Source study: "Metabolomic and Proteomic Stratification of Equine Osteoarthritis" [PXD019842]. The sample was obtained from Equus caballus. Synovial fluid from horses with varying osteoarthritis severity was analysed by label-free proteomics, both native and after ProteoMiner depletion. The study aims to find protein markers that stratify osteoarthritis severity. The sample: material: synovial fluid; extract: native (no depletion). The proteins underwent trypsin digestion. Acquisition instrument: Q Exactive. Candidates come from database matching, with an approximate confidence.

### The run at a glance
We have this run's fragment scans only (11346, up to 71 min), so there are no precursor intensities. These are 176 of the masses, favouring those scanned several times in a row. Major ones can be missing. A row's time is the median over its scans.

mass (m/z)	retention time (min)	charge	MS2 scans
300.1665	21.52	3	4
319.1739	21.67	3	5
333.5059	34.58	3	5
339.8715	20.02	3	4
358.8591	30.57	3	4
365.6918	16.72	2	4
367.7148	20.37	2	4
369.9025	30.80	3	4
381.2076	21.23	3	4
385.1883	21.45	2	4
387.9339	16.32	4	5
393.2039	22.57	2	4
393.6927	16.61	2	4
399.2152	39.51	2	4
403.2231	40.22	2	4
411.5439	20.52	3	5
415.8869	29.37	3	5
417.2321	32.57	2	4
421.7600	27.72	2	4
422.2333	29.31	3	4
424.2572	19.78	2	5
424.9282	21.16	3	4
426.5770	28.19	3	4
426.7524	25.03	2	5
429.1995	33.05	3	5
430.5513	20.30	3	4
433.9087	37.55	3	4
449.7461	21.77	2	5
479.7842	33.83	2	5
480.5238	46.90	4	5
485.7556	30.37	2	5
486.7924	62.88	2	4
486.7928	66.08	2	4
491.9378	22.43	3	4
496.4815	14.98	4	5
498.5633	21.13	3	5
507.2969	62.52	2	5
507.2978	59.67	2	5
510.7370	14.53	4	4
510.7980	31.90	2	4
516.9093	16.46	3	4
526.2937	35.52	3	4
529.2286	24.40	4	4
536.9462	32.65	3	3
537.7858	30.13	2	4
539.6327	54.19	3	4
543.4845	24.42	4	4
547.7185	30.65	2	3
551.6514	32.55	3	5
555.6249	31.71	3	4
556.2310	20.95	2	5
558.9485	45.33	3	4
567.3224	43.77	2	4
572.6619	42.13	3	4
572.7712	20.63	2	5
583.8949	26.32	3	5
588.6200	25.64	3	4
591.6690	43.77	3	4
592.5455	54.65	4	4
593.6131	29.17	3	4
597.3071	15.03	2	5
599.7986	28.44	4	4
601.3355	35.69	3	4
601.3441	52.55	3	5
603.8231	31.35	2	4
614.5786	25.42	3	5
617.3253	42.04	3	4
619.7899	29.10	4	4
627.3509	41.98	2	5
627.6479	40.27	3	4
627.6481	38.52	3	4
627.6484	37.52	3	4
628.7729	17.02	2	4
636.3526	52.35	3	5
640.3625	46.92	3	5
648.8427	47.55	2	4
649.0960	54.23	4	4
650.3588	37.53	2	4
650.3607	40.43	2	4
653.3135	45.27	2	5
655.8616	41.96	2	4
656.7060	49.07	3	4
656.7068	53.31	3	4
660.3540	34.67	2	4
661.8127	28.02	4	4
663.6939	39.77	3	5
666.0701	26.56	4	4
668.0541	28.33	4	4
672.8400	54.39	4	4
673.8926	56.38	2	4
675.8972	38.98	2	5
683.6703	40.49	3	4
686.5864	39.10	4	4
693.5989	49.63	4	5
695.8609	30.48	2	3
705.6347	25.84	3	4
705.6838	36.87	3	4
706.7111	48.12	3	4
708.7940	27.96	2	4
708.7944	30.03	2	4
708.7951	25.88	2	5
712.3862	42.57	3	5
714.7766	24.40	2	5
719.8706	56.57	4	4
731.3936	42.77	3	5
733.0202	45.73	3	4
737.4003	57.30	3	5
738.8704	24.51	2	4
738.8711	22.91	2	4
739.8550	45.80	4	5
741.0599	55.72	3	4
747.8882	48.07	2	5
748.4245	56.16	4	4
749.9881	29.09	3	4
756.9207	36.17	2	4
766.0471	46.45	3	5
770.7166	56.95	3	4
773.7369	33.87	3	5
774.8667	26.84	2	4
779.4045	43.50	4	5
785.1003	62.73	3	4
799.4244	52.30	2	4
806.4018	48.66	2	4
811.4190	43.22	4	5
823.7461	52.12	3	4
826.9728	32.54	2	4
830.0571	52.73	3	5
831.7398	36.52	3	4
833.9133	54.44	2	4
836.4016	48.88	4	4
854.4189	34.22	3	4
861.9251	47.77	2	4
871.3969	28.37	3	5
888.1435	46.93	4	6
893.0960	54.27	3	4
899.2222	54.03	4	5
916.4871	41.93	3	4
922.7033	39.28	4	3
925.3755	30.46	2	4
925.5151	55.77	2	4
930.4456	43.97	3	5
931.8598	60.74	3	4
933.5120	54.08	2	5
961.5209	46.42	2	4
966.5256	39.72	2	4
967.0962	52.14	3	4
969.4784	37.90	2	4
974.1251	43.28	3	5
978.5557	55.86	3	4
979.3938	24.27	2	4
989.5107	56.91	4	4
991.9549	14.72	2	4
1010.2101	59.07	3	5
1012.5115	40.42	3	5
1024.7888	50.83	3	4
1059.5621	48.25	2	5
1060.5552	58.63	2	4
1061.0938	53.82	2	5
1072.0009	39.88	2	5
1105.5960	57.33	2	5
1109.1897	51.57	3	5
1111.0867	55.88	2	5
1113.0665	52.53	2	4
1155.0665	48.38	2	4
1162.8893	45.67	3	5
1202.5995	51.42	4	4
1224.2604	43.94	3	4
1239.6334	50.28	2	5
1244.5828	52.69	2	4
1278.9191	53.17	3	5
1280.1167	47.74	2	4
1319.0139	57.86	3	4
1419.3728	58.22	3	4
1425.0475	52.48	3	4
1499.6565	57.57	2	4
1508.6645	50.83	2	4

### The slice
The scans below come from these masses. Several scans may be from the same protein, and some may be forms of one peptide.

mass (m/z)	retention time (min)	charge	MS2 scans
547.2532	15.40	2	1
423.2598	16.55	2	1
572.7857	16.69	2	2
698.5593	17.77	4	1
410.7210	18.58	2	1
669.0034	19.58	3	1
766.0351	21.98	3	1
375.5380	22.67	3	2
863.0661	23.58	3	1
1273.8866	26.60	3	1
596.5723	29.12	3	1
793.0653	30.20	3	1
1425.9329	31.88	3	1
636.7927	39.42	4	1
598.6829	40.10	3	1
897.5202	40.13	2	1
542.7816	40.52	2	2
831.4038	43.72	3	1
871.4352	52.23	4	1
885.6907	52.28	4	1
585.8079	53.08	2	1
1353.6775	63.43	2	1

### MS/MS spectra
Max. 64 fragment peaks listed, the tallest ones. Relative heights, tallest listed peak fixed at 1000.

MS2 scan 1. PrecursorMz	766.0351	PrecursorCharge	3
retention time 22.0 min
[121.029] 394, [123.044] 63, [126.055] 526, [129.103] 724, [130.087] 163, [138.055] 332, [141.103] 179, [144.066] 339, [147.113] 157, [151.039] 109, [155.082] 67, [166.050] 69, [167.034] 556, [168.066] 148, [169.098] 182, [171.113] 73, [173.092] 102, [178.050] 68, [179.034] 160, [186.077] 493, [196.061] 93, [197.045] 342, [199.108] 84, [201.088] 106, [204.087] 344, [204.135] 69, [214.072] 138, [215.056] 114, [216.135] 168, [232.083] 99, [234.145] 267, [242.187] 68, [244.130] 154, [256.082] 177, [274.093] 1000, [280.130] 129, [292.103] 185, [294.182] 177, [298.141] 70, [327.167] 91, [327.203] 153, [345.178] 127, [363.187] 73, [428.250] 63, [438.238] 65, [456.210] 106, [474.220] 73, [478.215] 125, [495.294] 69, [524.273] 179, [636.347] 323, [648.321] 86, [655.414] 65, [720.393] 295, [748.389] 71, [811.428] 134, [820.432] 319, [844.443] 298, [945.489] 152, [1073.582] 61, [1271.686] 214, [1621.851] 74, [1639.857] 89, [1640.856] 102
Best match: EAPAPTKTPVAVDESK with O-linked sugar of composition HexNAc1Hex1NeuAc1 (+656.228 Da) (unlocalised)
Certainty: 90%
Source protein: ECRG4 augurin (A0A9L0SGK4)
Fragment matches:
129.10 y1-H2O+
130.09 y1-NH3+
138.06 ox HexNAc fragment
141.10 AP-CO internal
144.07 ox HexNAc fragment
147.11 y1+
168.07 ox HexNAc-2H2O
169.10 AP internal
171.11 VA internal
173.09 a2+
186.08 ox HexNAc-H2O
199.11 PT internal
201.09 b2+
204.09 ox HexNAc
216.14 y2-H2O+
234.15 y2+
274.09 ox NeuAc-H2O
280.13 b3-H2O+
292.10 ox NeuAc
298.14 b3+
327.20 PTK internal
345.18 y3-H2O+
363.19 y3+
428.25 PTKT internal
438.24 b9-H2O++
478.22 y4+
495.29 PAPTK internal
636.35 y12++
648.32 y6+
720.39 y14++
820.43 Y0++
844.44 y8+
945.49 y9+
1073.58 y10+
1271.69 y12+
1639.86 Y0+
1640.86 Y0+ isotope

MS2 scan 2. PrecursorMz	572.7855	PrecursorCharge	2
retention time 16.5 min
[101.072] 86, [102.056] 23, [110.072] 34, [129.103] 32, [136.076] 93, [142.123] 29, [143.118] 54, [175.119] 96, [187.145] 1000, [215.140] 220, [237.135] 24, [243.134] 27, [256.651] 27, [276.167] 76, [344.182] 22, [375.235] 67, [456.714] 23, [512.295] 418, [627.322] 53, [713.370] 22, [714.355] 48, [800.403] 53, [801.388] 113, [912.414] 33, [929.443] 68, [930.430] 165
Best match: TLESSN[+0.9840]HVTR
Certainty: 99%
Source protein: Alpha-2-macroglobulin (A2M, F6RI47)
Fragment matches:
102.06 Imm-E
110.07 Imm-H
175.12 y1+
187.15 a2+
215.14 b2+
237.14 HV internal
243.13 LE internal
276.17 y2+
344.18 b3+
375.24 y3+
456.71 y8-H2O++
512.30 y4+
627.32 y5+
714.36 y6+
801.39 y7+
912.41 y8-H2O+
930.43 y8+

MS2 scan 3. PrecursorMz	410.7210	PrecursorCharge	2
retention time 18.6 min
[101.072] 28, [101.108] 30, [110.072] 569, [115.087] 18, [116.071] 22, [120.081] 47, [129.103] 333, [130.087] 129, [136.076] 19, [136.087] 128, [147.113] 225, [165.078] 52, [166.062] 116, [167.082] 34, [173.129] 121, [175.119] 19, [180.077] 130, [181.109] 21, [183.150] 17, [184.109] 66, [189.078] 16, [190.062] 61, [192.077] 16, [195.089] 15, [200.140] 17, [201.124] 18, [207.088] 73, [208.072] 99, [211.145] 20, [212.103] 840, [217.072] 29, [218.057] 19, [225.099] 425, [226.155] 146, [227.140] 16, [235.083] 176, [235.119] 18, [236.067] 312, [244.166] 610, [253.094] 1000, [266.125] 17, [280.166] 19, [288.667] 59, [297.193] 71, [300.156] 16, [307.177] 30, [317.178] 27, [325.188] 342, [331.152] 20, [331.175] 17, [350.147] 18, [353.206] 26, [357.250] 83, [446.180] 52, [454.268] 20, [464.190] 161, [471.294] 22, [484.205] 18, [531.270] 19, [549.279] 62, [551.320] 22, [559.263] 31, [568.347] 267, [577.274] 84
Best match: unidentified

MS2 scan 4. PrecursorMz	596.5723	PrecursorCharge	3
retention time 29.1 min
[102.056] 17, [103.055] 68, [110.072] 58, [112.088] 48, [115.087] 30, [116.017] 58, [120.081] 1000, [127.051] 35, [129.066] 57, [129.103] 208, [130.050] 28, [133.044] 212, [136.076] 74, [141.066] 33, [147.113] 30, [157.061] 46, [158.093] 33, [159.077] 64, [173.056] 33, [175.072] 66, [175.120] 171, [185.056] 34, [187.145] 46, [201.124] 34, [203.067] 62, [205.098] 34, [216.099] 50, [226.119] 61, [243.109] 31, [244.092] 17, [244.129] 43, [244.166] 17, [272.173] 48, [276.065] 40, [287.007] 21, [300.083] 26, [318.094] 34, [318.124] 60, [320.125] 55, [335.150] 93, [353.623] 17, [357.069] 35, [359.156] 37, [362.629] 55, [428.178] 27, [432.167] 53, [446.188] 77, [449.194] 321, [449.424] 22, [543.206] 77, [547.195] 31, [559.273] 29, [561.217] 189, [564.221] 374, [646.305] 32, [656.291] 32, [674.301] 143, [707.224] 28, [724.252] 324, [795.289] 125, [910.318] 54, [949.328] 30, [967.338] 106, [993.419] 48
Best match: N[+0.9840]SDKDIFGDAC[+57.0215]DNC[+57.0215]R
Certainty: 99%
Source protein: Thrombospondin-4 (THBS4, F7E0P3)
Fragment matches:
112.09 Imm-R-NH3
120.08 Imm-F
133.04 Imm-C(cam)
158.09 y1-NH3+
173.06 GD internal
175.07 a2+
175.12 y1+
185.06 b2-H2O+
203.07 b2+
205.10 FG internal
244.09 GDA internal
244.13 DK internal
276.07 C[+57.0215]D internal
300.08 b3-H2O+
318.09 b3+
318.12 y2-NH3+
320.13 FGD internal
335.15 y2+
353.62 y5-H2O++
359.16 DKD internal
362.63 y5++
428.18 b4-H2O+
432.17 y3-NH3+
446.19 b4+
449.19 y3+
543.21 b5-H2O+
547.20 y4-NH3+
561.22 b5+
564.22 y4+
646.31 a6+
656.29 b6-H2O+
674.30 b6+
707.22 y5-NH3+
724.25 y5+
795.29 y6+
910.32 y7+
949.33 y8-H2O+
967.34 y8+
993.42 b9+

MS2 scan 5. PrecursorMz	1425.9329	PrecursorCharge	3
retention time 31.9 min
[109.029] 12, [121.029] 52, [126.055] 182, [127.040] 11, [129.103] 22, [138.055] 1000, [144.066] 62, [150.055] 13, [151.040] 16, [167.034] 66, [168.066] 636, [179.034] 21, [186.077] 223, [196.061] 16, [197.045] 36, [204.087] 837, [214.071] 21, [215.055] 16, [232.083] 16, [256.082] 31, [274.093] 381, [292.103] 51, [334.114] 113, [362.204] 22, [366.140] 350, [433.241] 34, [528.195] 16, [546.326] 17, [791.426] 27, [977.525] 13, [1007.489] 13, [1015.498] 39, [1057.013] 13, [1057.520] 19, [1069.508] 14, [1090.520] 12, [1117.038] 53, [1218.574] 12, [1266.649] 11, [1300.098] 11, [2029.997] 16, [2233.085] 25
Best match: VKDFN[+2245.7990]C[+57.0215]TTSSVSSALANTK
Certainty: 90%
Source protein: Histidine-rich glycoprotein (hrg, A0A915VF08)
Fragment matches:
129.10 y1-H2O+
138.06 ox HexNAc fragment
144.07 ox HexNAc fragment
168.07 ox HexNAc-2H2O
186.08 ox HexNAc-H2O
204.09 ox HexNAc
274.09 ox NeuAc-H2O
292.10 ox NeuAc
362.20 y3+
366.14 ox HexHexNAc
433.24 y4+
528.20 ox Hex2HexNAc
546.33 y5+
791.43 y8+
977.53 y10+
1015.50 Y0++
1117.04 Y1++
1218.57 Y2++
1266.65 y13+
2030.00 Y0+
2233.09 Y1+

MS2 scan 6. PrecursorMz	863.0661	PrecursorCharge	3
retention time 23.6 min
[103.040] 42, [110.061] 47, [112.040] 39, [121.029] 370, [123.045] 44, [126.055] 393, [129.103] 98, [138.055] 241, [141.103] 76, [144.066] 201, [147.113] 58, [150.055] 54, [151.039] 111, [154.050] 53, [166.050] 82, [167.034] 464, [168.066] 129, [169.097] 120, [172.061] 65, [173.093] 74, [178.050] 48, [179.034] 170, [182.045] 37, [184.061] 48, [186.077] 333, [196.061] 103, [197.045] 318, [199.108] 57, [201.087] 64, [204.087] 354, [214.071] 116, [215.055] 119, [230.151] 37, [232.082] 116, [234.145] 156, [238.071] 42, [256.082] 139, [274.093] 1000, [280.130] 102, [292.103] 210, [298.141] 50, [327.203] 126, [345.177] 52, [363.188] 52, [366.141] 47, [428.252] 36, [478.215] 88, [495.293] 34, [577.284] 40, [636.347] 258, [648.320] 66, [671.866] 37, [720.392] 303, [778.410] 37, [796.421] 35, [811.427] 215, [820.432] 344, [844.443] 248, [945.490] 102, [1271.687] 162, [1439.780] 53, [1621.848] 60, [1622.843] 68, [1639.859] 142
Best match: EAPAPTKTPVAVDESK and O-linked sugar of composition HexNAc1Hex1NeuAc2 (+947.323 Da), position not fixed by the fragments
Certainty: 90%
Source protein: ECRG4 augurin (A0A9L0SGK4)
Fragment matches:
129.10 y1-H2O+
138.06 ox HexNAc fragment
141.10 AP-CO internal
144.07 ox HexNAc fragment
147.11 y1+
168.07 ox HexNAc-2H2O
169.10 AP internal
173.09 a2+
186.08 ox HexNAc-H2O
199.11 PT internal
201.09 b2+
204.09 ox HexNAc
230.15 TK internal
234.15 y2+
274.09 ox NeuAc-H2O
280.13 b3-H2O+
292.10 ox NeuAc
298.14 b3+
327.20 PTK internal
345.18 y3-H2O+
363.19 y3+
366.14 ox HexHexNAc
428.25 PTKT internal
478.22 y4+
495.29 PAPTK internal
577.28 y5+
636.35 y12++
648.32 y6+
671.87 y13++
720.39 y14++
778.41 b8-H2O+
796.42 b8+
820.43 Y0++
844.44 y8+
945.49 y9+
1271.69 y12+
1439.78 y14+
1639.86 Y0+

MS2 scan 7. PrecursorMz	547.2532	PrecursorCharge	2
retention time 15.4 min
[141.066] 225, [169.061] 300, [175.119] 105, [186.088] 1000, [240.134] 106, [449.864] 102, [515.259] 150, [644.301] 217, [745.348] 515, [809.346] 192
Best match: ANVTEEQM[+15.9949]R
Certainty: 99%
Source protein: Lipocalin/cytosolic fatty-acid binding domain-containing protein (LOC100050100, A0A9L0RPN5)
Fragment matches:
169.06 b2-NH3+
175.12 y1+
186.09 b2+
515.26 y4-CH4SO+
644.30 b6+
745.35 y6-CH4SO+
809.35 y6+

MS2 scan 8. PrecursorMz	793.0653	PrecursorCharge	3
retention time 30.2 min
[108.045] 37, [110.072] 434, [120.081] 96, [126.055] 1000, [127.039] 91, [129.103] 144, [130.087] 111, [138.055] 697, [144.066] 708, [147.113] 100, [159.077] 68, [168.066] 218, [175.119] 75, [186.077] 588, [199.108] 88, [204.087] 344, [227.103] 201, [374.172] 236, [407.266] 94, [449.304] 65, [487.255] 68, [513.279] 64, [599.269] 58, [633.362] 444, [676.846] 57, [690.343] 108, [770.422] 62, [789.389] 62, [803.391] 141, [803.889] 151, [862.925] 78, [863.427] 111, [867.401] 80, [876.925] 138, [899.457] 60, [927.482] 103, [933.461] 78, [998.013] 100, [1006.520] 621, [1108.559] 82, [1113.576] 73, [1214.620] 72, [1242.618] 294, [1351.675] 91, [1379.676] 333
Best match: ASPTRPSSMVVEHPEFLK with O-linked sugar of composition HexNAc1Hex1 (+365.132 Da) (unlocalised)
Certainty: 90%
Source protein: Gelsolin (GSN, A0A9L0TSS0)
Fragment matches:
110.07 Imm-H
120.08 Imm-F
129.10 y1-H2O+
130.09 y1-NH3+
138.06 ox HexNAc fragment
144.07 ox HexNAc fragment
147.11 y1+
159.08 b2+
168.07 ox HexNAc-2H2O
186.08 ox HexNAc-H2O
199.11 PT internal
204.09 ox HexNAc
227.10 PE internal
374.17 PEF internal
407.27 y3+
487.26 PEFL internal
513.28 b5+
633.36 y5+
690.34 b13++
770.42 y6+
803.39 b15++
803.89 b15++ isotope
876.93 b16++
899.46 y7+
927.48 y16++
933.46 b17++
1006.52 Y0++
1113.58 b11+
1214.62 a12+
1242.62 b12+
1351.68 a13+
1379.68 b13+

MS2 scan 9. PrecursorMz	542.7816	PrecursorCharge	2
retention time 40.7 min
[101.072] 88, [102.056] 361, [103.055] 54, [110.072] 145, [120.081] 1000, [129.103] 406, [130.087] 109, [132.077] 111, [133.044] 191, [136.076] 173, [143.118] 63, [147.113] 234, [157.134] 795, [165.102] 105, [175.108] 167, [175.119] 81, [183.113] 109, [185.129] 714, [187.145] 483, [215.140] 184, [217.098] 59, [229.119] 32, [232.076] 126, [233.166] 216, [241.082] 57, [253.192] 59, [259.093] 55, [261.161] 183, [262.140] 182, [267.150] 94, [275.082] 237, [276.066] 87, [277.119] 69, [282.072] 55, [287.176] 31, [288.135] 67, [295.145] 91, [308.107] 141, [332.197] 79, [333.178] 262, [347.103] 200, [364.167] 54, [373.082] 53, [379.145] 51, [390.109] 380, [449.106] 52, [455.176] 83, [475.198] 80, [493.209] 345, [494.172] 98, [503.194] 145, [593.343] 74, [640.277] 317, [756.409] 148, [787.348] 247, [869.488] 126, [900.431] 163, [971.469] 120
Best match: IALFFC[+57.0215]ADK
Certainty: 99%
Source protein: Lipocalin/cytosolic fatty-acid binding domain-containing protein (LOC100050100, A0A9L0RPN5)
Fragment matches:
120.08 Imm-F
129.10 y1-H2O+
130.09 y1-NH3+
133.04 Imm-C(cam)
147.11 y1+
157.13 a2+
185.13 b2+
232.08 C[+57.0215]A internal
233.17 LF-CO internal
261.16 LF internal
262.14 y2+
267.15 FF-CO internal
295.15 FF internal
308.11 FC[+57.0215] internal
332.20 ALF internal
333.18 y3+
347.10 C[+57.0215]AD internal
379.15 FC[+57.0215]A internal
455.18 FFC[+57.0215] internal
475.20 y4-H2O+
493.21 y4+
494.17 FC[+57.0215]AD internal
640.28 y5+
787.35 y6+
900.43 y7+
971.47 y8+

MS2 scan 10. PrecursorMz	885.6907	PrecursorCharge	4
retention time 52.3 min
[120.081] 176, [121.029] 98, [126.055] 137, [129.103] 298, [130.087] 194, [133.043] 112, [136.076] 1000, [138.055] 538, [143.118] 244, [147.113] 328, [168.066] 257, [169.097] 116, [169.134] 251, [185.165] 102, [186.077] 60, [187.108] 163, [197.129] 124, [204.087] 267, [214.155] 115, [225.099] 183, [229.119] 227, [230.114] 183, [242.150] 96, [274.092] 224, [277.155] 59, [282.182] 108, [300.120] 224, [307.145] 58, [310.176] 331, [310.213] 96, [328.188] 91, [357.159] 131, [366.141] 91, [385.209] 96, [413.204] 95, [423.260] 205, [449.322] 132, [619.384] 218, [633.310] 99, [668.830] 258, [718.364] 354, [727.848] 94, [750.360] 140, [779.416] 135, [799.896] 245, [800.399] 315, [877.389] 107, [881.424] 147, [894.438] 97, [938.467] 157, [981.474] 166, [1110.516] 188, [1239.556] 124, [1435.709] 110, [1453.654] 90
Best match: [+57.0215]-IADAHVDKAESAAVYYLVLDVEESDC[+57.0215]PVLYK
Certainty: 50%
Alternatives: IADAH[+57.0215]VDKAESAAVYYLVLDVEESDC[+57.0215]PVLYK 5%; none of these 45%
Source protein: Histidine-rich glycoprotein (hrg, A0A915VF08), if the peptide is right
Fragment matches, taking the likeliest candidate:
129.10 y1-H2O+
130.09 y1-NH3+
133.04 Imm-C(cam)
136.08 Imm-Y
143.12 a1+
147.11 y1+
169.13 PV-CO internal
197.13 PV internal
214.16 a2+
229.12 LD internal
230.11 SAA internal
242.15 b2+
277.16 YL internal
310.18 y2+
310.21 PVL internal
328.19 VLD internal
357.16 C[+57.0215]PV internal
423.26 y3+
619.38 y5+
633.31 b12++
668.83 b13++
718.36 b14++
779.42 y6+
799.90 b15++
800.40 b15++ isotope
881.42 b16++
894.44 y7+
981.47 y8+
1110.52 y9+
1239.56 y10+
1435.71 b14+
1453.65 y12+

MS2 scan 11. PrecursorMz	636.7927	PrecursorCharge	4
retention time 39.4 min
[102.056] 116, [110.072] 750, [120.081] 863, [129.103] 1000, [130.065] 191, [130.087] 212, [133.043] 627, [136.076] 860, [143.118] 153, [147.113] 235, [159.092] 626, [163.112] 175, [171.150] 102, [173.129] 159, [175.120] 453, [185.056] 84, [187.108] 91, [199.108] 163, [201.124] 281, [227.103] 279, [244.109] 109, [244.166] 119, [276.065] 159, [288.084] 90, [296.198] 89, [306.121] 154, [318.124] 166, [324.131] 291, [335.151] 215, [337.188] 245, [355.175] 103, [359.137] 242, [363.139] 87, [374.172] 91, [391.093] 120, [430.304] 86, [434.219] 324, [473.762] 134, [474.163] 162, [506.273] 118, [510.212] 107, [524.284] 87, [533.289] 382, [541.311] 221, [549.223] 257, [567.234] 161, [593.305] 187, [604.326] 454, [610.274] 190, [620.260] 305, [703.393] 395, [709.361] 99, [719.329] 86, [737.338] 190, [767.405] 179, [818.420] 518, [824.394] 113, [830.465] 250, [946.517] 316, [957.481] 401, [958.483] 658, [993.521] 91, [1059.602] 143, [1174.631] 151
Best match: EGHWGAVC[+57.0215]DDGWDIKDVAVVC[+57.0215]R
Certainty: 99%
Source protein: CD5 molecule like (CD5L, A0A9L0TP99)
Fragment matches:
102.06 a1+
110.07 Imm-H
133.04 Imm-C(cam)
159.09 Imm-W
175.12 y1+
244.11 WG internal
276.07 C[+57.0215]D internal
288.08 DDG internal
306.12 b3-H2O+
318.12 y2-NH3+
324.13 b3+
335.15 y2+
359.14 DGW internal
391.09 C[+57.0215]DD internal
434.22 y3+
473.76 y8++
474.16 DDGW internal
510.21 b4+
533.29 y4+
549.22 b5-H2O+
567.23 b5+
604.33 y5+
620.26 b6-H2O+
703.39 y6+
719.33 b7-H2O+
737.34 b7+
818.42 y7+
824.39 y14++
946.52 y8+
1059.60 y9+
1174.63 y10+

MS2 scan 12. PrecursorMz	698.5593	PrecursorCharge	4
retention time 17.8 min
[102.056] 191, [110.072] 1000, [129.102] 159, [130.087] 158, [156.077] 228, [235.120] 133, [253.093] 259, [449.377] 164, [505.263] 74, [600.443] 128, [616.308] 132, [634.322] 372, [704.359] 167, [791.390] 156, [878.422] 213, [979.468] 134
Best match: HN[+0.9840]GGKTEHLASC[+57.0215]SEDSTTSSAQTQEK
Certainty: 60%
Alternatives: none of these 40%
Source protein: Thiol proteinase inhibitor (KNG1, A0A5F5PUE2), if the peptide is right
Fragment matches:
102.06 Imm-E
110.07 Imm-H
129.10 y1-H2O+
130.09 y1-NH3+
253.09 b2+
505.26 y4+
704.36 y6+
791.39 y7+
878.42 y8+
979.47 y9+

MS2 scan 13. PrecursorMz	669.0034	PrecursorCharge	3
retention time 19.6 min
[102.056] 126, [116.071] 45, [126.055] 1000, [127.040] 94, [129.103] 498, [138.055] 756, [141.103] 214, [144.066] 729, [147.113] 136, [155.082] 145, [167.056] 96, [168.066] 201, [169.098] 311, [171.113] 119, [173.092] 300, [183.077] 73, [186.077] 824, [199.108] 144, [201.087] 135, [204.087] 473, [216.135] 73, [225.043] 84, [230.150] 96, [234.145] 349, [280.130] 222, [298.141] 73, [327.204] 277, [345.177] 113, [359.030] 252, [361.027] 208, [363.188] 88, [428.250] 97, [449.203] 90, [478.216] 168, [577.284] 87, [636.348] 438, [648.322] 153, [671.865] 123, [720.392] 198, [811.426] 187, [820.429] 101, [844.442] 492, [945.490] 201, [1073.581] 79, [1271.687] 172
Best match: EAPAPTKTPVAVDESK + O-linked sugar of composition HexNAc1Hex1 (+365.132 Da) (site open)
Certainty: 90%
Source protein: ECRG4 augurin (A0A9L0SGK4)
Fragment matches:
102.06 a1+
129.10 y1-H2O+
138.06 ox HexNAc fragment
141.10 AP-CO internal
144.07 ox HexNAc fragment
147.11 y1+
168.07 ox HexNAc-2H2O
169.10 AP internal
171.11 VA internal
173.09 a2+
183.08 b2-H2O+
186.08 ox HexNAc-H2O
199.11 PT internal
201.09 b2+
204.09 ox HexNAc
216.14 y2-H2O+
230.15 TK internal
234.15 y2+
280.13 b3-H2O+
298.14 b3+
327.20 PTK internal
345.18 y3-H2O+
363.19 y3+
428.25 PTKT internal
478.22 y4+
577.28 y5+
636.35 y12++
648.32 y6+
671.87 y13++
720.39 y14++
820.43 Y0++
844.44 y8+
945.49 y9+
1073.58 y10+
1271.69 y12+

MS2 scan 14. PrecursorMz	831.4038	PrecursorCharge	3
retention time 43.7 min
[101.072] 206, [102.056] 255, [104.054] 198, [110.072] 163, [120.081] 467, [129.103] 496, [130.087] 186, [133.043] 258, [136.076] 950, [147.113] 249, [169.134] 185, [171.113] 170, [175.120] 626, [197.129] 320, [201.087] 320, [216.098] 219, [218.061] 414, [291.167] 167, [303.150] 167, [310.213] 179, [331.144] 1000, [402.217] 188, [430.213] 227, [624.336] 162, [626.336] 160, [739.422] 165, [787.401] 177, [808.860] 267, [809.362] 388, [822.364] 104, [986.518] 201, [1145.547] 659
Best match: C[+57.0215]GLVPVLAENYMPTDGNEQLGSK
Certainty: 90%
Source protein: Transferrin (TF, F6PKE1)
Fragment matches:
101.07 Imm-Q
102.06 Imm-E
104.05 Imm-M
129.10 y1-H2O+
130.09 y1-NH3+
133.04 a1+
136.08 Imm-Y
147.11 y1+
169.13 VP-CO internal
171.11 GL internal
197.13 VP internal
201.09 AE internal
218.06 b2+
291.17 y3+
303.15 a3+
310.21 LVP internal
331.14 b3+
402.22 a4+
430.21 b4+
624.34 PVLAEN internal
626.34 b6+
739.42 b7+
1145.55 y11+

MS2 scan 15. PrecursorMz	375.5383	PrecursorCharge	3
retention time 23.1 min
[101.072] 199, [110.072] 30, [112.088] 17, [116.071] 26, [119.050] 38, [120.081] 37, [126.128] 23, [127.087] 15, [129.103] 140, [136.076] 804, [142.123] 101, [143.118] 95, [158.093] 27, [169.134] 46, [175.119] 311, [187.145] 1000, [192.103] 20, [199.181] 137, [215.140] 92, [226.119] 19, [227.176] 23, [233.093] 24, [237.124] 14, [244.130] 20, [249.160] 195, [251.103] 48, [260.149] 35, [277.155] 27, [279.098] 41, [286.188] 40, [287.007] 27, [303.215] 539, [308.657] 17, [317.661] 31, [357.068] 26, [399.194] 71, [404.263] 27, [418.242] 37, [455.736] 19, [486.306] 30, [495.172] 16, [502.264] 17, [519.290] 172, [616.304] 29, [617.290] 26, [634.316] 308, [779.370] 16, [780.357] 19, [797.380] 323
Best match: TLIYDDTKR
Certainty: 99%
Source protein: a variant or close relative of Immmunoglobulin lambda light chain variable region (IGL, A0A0A1E6K4)
Fragment matches:
112.09 Imm-R-NH3
136.08 Imm-Y
158.09 y1-NH3+
175.12 y1+
187.15 a2+
199.18 LI-CO internal
215.14 b2+
227.18 LI internal
249.16 IY-CO internal
251.10 YD-CO internal
260.15 y4++
277.16 IY internal
279.10 YD internal
286.19 y2-NH3+
303.22 y2+
308.66 y5-H2O++
317.66 y5++
399.19 y6++
404.26 y3+
455.74 y7++
495.17 YDDT internal
502.26 y4-NH3+
519.29 y4+
616.30 y5-H2O+
617.29 y5-NH3+
634.32 y5+
779.37 y6-H2O+
780.36 y6-NH3+
797.38 y6+

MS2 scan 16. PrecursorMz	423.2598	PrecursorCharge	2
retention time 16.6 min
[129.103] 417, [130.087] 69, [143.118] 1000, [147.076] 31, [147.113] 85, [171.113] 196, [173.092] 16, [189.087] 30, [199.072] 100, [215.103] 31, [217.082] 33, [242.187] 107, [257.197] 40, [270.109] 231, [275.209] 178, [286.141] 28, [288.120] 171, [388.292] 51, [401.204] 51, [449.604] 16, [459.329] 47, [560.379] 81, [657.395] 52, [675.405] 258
Best match: AVDTALKK
Certainty: 99%
Source protein: Thiol proteinase inhibitor (KNG1, A0A5F5PUE2)
Fragment matches:
129.10 y1-H2O+
130.09 y1-NH3+
143.12 a2+
147.11 y1+
171.11 b2+
173.09 TA internal
189.09 DT-CO internal
199.07 DT-H2O internal
215.10 VD internal
217.08 DT internal
242.19 LK internal
257.20 y2-H2O+
270.11 DTA-H2O internal
275.21 y2+
286.14 b3+
288.12 DTA internal
388.29 y3+
401.20 DTAL internal
459.33 y4+
560.38 y5+
657.40 y6-H2O+
675.41 y6+

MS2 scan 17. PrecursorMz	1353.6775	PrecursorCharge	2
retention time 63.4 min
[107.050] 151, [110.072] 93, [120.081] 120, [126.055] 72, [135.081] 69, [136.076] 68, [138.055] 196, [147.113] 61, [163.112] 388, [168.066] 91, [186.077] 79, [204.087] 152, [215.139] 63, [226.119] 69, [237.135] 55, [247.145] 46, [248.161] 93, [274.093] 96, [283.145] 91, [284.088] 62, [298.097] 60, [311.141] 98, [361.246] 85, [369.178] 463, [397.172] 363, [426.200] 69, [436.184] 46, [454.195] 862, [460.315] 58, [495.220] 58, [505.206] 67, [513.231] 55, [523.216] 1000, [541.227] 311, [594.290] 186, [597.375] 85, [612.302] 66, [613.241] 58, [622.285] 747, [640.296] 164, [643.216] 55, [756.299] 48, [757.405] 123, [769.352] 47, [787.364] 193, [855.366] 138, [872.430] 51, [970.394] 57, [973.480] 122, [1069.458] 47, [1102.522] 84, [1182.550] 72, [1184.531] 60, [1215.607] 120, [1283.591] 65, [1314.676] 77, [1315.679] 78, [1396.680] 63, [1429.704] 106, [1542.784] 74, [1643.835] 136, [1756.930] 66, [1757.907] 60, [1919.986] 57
Best match: [-17.0265]-QGDLGSVFYLTLDVLETDC[+57.0215]HVLTK
Certainty: 99%
Source protein: Fetuin B (FETUB, F6RRV1)
Fragment matches:
110.07 Imm-H
120.08 Imm-F
136.08 Imm-Y
147.11 y1+
215.14 LT internal
237.14 HV internal
247.15 VF internal
248.16 y2+
283.15 FY-CO internal
284.09 b3+
298.10 C[+57.0215]H internal
311.14 FY internal
361.25 y3+
369.18 a4+
397.17 b4+
426.20 a5+
436.18 b5-H2O+
454.20 b5+
460.32 y4+
513.23 a6+
523.22 b6-H2O+
541.23 b6+
597.38 y5+
612.30 a7+
622.29 b7-H2O+
640.30 b7+
757.41 y6+
769.35 b8-H2O+
787.36 b8+
872.43 y7+
973.48 y8+
1102.52 y9+
1215.61 y10+
1314.68 y11+
1315.68 y11+ isotope
1429.70 y12+
1542.78 y13+
1643.84 y14+
1756.93 y15+
1919.99 y16+

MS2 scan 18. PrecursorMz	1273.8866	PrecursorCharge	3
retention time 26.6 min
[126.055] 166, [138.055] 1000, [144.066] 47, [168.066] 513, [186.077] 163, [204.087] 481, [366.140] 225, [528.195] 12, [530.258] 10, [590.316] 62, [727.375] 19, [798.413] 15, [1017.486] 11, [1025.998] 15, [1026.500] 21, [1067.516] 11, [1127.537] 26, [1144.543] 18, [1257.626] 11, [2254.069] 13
Best match: SSLNQTYIC[+57.0215]SVAHPASSTK plus an N-glycan near 1769 Da; its composition is open
Certainty: 90%
Source protein: Immunoglobulin heavy constant mu (IGHM, H9GZQ9)
Fragment matches:
138.06 ox HexNAc fragment
144.07 ox HexNAc fragment
168.07 ox HexNAc-2H2O
186.08 ox HexNAc-H2O
204.09 ox HexNAc
366.14 ox HexHexNAc
528.20 ox Hex2HexNAc
530.26 b5+
590.32 y6+
727.38 y7+
798.41 y8+
1026.00 Y0++
1026.50 Y0++ isotope
1144.54 y11+
1257.63 y12+
2254.07 Y1+

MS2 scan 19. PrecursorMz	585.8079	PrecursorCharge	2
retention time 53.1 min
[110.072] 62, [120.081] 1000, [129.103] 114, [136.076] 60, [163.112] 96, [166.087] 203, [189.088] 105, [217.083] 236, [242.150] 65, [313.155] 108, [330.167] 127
Best match: SELLQVSTFF
Certainty: 80%
Alternatives: none of these 20%
Source protein: Histidine-rich glycoprotein (hrg, A0A915VF08), if the peptide is right
Fragment matches:
120.08 Imm-F
166.09 y1+
189.09 a2+
217.08 b2+
242.15 LQ internal
313.16 y2+
330.17 b3+

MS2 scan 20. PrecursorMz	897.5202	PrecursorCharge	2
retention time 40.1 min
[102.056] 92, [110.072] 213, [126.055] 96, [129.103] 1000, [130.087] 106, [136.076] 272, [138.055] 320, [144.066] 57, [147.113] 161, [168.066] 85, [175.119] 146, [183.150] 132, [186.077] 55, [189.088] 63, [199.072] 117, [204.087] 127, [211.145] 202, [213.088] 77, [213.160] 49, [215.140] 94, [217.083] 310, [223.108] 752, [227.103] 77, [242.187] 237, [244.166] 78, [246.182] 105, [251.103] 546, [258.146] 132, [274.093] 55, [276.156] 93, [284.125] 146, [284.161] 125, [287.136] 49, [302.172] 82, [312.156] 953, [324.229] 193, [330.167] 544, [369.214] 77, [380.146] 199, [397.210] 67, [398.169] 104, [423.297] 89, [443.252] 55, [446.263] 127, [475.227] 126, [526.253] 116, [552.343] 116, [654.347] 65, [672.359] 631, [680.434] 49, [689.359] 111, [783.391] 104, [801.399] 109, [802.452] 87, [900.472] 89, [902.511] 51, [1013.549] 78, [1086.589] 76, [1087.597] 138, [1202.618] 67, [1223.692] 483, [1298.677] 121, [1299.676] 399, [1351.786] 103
Best match: DTIIKPLLVEPEGLEK
Certainty: 99%
Source protein: Alpha-2-macroglobulin (A2M, F6RI47)
Fragment matches:
102.06 Imm-E
129.10 y1-H2O+
130.09 y1-NH3+
147.11 y1+
189.09 a2+
199.07 b2-H2O+
217.08 b2+
258.15 y2-H2O+
276.16 y2+
284.13 PEG internal
302.17 a3+
312.16 b3-H2O+
324.23 PLL internal
330.17 b3+
397.21 PEGL internal
423.30 PLLV internal
443.25 b4+
446.26 y4+
526.25 PEGLE internal
552.34 PLLVE internal
654.35 y6-H2O+
672.36 y6+
783.39 y7-H2O+
801.40 y7+
900.47 y8+
1013.55 y9+
1223.69 y11+
1351.79 y12+

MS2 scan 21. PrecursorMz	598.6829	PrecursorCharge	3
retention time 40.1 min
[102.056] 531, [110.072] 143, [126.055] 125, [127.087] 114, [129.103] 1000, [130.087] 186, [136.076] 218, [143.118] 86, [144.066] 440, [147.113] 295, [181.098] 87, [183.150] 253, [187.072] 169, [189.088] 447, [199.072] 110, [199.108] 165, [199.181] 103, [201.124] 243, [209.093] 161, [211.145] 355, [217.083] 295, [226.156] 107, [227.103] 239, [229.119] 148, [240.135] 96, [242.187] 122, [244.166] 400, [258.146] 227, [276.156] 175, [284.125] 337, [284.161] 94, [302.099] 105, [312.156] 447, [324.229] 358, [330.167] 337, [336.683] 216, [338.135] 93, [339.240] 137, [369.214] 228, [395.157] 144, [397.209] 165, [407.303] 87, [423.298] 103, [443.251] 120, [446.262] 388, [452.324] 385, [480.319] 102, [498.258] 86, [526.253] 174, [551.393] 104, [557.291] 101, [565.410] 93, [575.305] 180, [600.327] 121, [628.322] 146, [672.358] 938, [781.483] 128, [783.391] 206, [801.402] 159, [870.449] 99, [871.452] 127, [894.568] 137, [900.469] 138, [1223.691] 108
Same neutral mass as scan 20, in a different charge state and at about the same time. Shared peaks include that scan's b4+, y1+, y2+, y4+, y6+, y7+, y8+ and y11+.
Best match: DTIIKPLLVEPEGLEK
Certainty: 99%
Source protein: Alpha-2-macroglobulin (A2M, F6RI47)
Fragment matches:
102.06 Imm-E
129.10 y1-H2O+
130.09 y1-NH3+
147.11 y1+
189.09 a2+
199.07 b2-H2O+
217.08 b2+
258.15 y2-H2O+
276.16 y2+
284.13 PEG internal
312.16 b3-H2O+
324.23 PLL internal
330.17 b3+
336.68 y6++
339.24 IKP internal
397.21 PEGL internal
423.30 PLLV internal
443.25 b4+
446.26 y4+
452.32 IIKP internal
526.25 PEGLE internal
557.29 y5-H2O+
575.31 y5+
672.36 y6+
781.48 b7+
783.39 y7-H2O+
801.40 y7+
894.57 b8+
900.47 y8+
1223.69 y11+

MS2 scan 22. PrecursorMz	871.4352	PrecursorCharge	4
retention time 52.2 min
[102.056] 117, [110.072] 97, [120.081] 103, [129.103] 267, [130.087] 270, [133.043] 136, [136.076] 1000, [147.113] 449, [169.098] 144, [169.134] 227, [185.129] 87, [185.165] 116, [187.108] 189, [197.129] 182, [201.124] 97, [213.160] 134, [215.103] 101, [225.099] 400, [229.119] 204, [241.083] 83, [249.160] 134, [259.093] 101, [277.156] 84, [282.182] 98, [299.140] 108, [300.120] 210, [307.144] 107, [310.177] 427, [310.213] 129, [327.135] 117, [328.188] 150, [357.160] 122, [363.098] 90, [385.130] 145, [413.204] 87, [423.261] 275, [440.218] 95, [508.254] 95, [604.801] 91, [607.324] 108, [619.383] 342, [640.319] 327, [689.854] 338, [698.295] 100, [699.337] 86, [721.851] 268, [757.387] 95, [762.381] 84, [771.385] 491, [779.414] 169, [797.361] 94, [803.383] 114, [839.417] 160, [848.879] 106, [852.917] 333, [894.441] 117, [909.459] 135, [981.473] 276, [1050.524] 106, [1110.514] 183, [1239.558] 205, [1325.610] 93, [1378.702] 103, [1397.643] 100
Best match: IADAHVDKAESAAVYYLVLDVEESDC[+57.0215]PVLYK
Certainty: 99%
Source protein: Histidine-rich glycoprotein (hrg, A0A915VF08)
Fragment matches:
102.06 Imm-E
110.07 Imm-H
129.10 y1-H2O+
130.09 y1-NH3+
133.04 Imm-C(cam)
136.08 Imm-Y
147.11 y1+
169.13 PV-CO internal
185.13 b2+
185.17 LV-CO internal
187.11 VD-CO internal
197.13 PV internal
201.12 LD-CO internal
213.16 LV internal
215.10 VD internal
229.12 LD internal
241.08 EE-H2O internal
249.16 YL-CO internal
259.09 EE internal
277.16 YL internal
299.14 YY-CO internal
310.18 y2+
310.21 PVL internal
327.14 YY internal
328.19 VLD internal
357.16 C[+57.0215]PV internal
363.10 SDC[+57.0215] internal
423.26 y3+
440.22 YYL internal
508.25 b5+
604.80 b12++
607.32 b6+
619.38 y5+
640.32 b13++
689.85 b14++
762.38 y6-NH3+
771.39 b15++
779.41 y6+
852.92 b16++
894.44 y7+
909.46 b17++
981.47 y8+
1050.52 b10+
1110.51 y9+
1239.56 y10+
1378.70 b14+
Likely also present: SHC[+57.0215]IAEVKEDDLPSDLPALAADFAEDKEIC[+57.0215]K, charge 4, m/z 872.42; its peaks: b2+ 225.10, y2+ 307.14, b3+ 385.13, b6+ 698.30, b7+ 797.36, y11+ 1325.61, b12+ 1397.64

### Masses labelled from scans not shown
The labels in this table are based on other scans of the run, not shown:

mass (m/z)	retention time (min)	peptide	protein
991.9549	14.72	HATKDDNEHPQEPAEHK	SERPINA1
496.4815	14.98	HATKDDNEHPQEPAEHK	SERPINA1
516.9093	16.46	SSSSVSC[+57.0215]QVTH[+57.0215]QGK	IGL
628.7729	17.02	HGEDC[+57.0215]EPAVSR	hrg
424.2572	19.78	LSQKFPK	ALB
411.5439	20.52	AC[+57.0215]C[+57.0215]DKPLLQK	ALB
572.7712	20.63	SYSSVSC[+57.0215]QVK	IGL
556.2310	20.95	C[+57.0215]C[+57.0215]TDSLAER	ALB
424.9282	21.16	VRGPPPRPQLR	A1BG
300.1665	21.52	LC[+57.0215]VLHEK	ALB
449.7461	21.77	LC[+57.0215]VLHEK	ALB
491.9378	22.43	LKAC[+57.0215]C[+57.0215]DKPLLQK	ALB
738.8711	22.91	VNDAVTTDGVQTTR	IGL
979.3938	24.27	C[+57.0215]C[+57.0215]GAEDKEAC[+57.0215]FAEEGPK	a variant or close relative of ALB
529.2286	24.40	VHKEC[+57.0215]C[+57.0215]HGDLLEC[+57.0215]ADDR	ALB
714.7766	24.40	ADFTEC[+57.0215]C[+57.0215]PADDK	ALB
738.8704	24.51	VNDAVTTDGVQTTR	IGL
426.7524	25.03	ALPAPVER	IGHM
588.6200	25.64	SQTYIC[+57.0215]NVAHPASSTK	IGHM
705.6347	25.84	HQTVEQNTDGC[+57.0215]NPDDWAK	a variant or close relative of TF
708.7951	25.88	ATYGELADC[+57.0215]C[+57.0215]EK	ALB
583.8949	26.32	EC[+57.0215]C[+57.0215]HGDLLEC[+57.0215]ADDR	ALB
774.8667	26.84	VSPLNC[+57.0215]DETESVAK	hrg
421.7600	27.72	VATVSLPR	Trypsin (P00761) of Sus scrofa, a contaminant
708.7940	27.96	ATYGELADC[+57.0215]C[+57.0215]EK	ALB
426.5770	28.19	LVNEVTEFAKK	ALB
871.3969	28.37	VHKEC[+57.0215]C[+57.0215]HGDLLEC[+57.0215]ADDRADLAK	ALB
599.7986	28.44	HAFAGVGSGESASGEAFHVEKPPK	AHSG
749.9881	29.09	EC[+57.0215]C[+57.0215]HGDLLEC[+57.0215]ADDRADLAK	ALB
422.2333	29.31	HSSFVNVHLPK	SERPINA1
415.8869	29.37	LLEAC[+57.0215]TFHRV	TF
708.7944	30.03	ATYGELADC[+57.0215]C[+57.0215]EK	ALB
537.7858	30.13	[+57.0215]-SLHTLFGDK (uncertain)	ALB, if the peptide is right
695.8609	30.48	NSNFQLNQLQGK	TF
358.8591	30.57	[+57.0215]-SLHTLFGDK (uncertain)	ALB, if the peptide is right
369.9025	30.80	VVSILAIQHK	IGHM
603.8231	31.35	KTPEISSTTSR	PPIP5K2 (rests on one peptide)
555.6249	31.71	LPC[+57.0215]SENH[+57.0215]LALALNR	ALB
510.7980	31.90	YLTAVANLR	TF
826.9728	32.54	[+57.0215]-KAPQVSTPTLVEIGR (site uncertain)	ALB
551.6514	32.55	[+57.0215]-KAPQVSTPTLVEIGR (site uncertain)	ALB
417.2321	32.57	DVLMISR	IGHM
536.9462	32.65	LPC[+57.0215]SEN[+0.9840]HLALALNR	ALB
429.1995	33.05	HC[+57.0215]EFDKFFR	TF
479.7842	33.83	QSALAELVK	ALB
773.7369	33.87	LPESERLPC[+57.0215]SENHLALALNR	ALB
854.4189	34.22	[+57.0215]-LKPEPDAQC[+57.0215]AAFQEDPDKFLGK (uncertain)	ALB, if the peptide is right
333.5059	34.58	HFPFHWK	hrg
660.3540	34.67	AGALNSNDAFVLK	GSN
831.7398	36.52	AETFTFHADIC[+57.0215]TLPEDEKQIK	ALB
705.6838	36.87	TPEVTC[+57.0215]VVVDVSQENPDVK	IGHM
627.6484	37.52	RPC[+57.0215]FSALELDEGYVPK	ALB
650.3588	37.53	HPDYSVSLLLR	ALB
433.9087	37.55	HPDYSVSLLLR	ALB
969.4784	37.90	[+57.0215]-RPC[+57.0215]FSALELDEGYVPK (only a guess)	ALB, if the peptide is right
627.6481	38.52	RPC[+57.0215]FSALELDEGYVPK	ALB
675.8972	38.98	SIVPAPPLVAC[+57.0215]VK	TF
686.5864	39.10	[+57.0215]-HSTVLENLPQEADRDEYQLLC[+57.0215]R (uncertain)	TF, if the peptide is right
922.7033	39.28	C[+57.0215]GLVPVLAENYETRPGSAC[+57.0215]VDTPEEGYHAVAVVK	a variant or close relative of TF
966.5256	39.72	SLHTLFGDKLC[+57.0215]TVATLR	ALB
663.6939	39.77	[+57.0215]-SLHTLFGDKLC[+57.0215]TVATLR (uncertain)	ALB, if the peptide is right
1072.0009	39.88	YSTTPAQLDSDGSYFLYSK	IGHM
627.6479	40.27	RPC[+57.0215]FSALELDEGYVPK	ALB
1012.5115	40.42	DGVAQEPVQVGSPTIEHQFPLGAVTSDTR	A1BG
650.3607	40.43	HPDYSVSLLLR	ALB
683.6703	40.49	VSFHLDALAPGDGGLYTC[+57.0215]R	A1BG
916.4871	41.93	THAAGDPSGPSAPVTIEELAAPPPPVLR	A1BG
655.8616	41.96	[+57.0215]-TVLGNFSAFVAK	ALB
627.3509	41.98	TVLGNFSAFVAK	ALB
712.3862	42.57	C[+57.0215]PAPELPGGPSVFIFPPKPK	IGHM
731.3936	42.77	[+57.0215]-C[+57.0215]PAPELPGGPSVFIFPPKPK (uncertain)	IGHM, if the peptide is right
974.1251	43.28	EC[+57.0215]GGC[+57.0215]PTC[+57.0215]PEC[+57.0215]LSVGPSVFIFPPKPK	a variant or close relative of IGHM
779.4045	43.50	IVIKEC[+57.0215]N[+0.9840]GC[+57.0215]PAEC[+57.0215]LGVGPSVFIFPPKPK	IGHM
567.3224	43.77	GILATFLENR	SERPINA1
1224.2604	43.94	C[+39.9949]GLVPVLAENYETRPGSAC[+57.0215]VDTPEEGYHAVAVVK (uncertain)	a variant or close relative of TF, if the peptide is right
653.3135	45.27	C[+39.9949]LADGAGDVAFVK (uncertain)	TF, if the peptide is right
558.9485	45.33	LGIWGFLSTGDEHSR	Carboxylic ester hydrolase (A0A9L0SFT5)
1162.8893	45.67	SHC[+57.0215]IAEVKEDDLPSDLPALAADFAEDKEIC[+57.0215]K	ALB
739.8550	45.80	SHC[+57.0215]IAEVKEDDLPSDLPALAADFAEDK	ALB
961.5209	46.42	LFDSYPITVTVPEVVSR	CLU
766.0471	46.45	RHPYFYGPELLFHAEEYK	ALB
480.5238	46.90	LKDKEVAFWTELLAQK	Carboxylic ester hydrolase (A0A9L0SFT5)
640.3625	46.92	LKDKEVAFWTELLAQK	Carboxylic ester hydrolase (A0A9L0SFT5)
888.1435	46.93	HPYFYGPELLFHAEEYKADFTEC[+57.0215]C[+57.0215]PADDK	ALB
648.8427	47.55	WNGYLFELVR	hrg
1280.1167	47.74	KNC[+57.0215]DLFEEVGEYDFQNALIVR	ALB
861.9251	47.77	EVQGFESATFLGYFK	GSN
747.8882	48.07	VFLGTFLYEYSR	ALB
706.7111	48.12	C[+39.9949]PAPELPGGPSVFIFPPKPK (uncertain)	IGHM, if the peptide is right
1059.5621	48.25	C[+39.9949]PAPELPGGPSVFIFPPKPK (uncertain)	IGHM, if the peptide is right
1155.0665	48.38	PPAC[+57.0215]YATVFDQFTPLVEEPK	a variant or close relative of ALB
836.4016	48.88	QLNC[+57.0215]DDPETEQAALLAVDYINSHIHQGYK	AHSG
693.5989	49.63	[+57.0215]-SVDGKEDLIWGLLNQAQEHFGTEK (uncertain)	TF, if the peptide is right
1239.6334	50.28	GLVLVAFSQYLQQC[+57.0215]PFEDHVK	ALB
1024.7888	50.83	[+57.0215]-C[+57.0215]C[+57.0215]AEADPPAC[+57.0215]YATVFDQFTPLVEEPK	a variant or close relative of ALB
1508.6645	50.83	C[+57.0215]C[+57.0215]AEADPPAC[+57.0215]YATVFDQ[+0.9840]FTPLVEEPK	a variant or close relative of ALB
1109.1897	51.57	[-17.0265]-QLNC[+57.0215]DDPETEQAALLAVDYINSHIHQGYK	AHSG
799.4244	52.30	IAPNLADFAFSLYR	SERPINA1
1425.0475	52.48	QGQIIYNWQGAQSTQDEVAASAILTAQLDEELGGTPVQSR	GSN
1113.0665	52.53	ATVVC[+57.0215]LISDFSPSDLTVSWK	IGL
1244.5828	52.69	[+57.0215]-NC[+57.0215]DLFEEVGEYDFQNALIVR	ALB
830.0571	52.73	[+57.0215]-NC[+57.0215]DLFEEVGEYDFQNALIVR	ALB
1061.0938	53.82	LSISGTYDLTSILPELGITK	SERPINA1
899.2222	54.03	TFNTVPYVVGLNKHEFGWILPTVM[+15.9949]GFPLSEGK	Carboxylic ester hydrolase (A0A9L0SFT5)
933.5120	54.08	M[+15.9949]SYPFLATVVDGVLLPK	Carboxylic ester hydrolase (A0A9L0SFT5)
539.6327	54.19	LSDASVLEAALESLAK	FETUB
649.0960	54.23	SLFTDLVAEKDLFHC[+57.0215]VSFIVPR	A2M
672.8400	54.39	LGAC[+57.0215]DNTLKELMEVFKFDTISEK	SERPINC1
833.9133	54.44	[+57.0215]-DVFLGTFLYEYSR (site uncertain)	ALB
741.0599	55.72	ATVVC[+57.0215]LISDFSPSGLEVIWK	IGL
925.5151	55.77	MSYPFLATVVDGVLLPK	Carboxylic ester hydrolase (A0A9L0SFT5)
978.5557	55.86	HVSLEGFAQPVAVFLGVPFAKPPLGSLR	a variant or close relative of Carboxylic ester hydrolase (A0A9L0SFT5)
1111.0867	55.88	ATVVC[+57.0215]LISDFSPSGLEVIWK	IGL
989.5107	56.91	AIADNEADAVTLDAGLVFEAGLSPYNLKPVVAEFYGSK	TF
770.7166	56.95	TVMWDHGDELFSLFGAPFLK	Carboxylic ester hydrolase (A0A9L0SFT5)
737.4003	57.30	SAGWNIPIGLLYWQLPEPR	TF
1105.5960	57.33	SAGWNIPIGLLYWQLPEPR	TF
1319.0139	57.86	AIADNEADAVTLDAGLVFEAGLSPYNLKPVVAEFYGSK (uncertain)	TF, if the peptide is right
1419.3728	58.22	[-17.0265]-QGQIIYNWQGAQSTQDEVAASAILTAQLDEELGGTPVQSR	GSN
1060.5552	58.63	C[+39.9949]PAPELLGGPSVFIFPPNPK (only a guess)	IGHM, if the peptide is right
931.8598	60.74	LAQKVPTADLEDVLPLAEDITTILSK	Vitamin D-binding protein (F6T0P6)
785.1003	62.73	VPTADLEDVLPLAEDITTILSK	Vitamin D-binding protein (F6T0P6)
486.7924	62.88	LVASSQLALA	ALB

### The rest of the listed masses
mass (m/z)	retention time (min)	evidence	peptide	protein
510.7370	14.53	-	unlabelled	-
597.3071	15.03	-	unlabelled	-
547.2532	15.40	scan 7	ANVTEEQM[+15.9949]R	Lipocalin/cytosolic fatty-acid binding domain-containing protein (A0A9L0RPN5)
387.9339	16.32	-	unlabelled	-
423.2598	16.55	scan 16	AVDTALKK	KNG1
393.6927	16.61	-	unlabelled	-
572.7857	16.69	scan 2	TLESSN[+0.9840]HVTR	A2M
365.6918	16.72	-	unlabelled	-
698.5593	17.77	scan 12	HN[+0.9840]GGKTEHLASC[+57.0215]SEDSTTSSAQTQEK (uncertain)	KNG1, if the peptide is right
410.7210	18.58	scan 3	unlabelled	-
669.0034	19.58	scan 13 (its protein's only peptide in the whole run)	EAPAPTKTPVAVDESK + O-linked sugar of composition HexNAc1Hex1 (+365.132 Da) (site open)	ECRG4 augurin (A0A9L0SGK4) (rests on one peptide)
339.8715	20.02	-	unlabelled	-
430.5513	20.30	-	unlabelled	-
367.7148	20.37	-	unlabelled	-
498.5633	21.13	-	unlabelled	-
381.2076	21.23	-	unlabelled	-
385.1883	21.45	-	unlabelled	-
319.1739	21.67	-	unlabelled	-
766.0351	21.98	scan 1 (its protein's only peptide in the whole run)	EAPAPTKTPVAVDESK + O-linked sugar of composition HexNAc1Hex1NeuAc1 (+656.228 Da) (site open)	ECRG4 augurin (A0A9L0SGK4) (rests on one peptide)
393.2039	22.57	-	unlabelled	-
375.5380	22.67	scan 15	TLIYDDTKR	a variant or close relative of IGL
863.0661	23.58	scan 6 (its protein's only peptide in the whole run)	EAPAPTKTPVAVDESK + O-linked sugar of composition HexNAc1Hex1NeuAc2 (+947.323 Da) (site open)	ECRG4 augurin (A0A9L0SGK4) (rests on one peptide)
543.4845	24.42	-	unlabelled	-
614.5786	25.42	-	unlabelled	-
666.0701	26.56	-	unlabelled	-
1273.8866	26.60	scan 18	SSLNQTYIC[+57.0215]SVAHPASSTK plus an N-glycan near 1769 Da; its composition is open	IGHM
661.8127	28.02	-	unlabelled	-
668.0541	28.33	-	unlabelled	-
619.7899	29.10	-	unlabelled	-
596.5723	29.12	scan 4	N[+0.9840]SDKDIFGDAC[+57.0215]DNC[+57.0215]R	THBS4
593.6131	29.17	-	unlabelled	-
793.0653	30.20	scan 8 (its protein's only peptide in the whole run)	ASPTRPSSMVVEHPEFLK and O-linked sugar of composition HexNAc1Hex1 (+365.132 Da), position not fixed by the fragments	GSN (rests on one peptide)
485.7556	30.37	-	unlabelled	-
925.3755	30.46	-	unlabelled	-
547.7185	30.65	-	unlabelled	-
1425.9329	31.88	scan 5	VKDFN[+2245.7990]C[+57.0215]TTSSVSSALANTK	hrg
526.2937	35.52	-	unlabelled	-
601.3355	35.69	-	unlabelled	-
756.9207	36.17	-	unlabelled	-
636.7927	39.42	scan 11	EGHWGAVC[+57.0215]DDGWDIKDVAVVC[+57.0215]R	CD5L
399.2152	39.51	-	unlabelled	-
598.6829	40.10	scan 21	DTIIKPLLVEPEGLEK	A2M
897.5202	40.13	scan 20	DTIIKPLLVEPEGLEK	A2M
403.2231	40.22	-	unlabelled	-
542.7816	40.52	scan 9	IALFFC[+57.0215]ADK	Lipocalin/cytosolic fatty-acid binding domain-containing protein (A0A9L0RPN5)
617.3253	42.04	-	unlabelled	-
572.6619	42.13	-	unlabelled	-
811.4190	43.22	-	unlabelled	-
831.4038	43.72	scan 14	C[+57.0215]GLVPVLAENYMPTDGNEQLGSK	Transferrin (F6PKE1)
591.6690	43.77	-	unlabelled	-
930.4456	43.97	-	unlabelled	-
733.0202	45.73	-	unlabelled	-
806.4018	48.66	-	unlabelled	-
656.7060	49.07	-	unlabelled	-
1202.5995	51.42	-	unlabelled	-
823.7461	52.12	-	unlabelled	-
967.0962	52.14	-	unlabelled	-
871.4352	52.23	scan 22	IADAHVDKAESAAVYYLVLDVEESDC[+57.0215]PVLYK	hrg
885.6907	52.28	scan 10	[+57.0215]-IADAHVDKAESAAVYYLVLDVEESDC[+57.0215]PVLYK (uncertain)	hrg, if the peptide is right
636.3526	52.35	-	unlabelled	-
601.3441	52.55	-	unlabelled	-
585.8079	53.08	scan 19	SELLQVSTFF (uncertain)	hrg, if the peptide is right
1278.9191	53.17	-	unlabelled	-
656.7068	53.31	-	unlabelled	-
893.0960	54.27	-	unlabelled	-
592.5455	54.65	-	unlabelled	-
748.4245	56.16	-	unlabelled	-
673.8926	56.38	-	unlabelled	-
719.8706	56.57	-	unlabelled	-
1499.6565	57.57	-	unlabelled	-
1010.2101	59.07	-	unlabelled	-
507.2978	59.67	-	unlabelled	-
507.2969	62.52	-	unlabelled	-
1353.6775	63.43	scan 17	[-17.0265]-QGDLGSVFYLTLDVLETDC[+57.0215]HVLTK	FETUB
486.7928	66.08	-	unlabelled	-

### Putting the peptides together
- Scans 2, 20 and 21: 2 peptides of Alpha-2-macroglobulin (A2M, F6RI47). These scans cover residues 900-915 and 1400-1409 of its 1476 residues.
- Scans 5 and 22: 2 peptides of Histidine-rich glycoprotein (hrg, A0A915VF08). These scans cover residues 56-86 and 124-142 of its 509 residues. Scans 10 and 19 may belong here too.
- Scans 7 and 9: 2 peptides of Lipocalin/cytosolic fatty-acid binding domain-containing protein (LOC100050100, A0A9L0RPN5). These scans cover residues 140-157 of its 201 residues.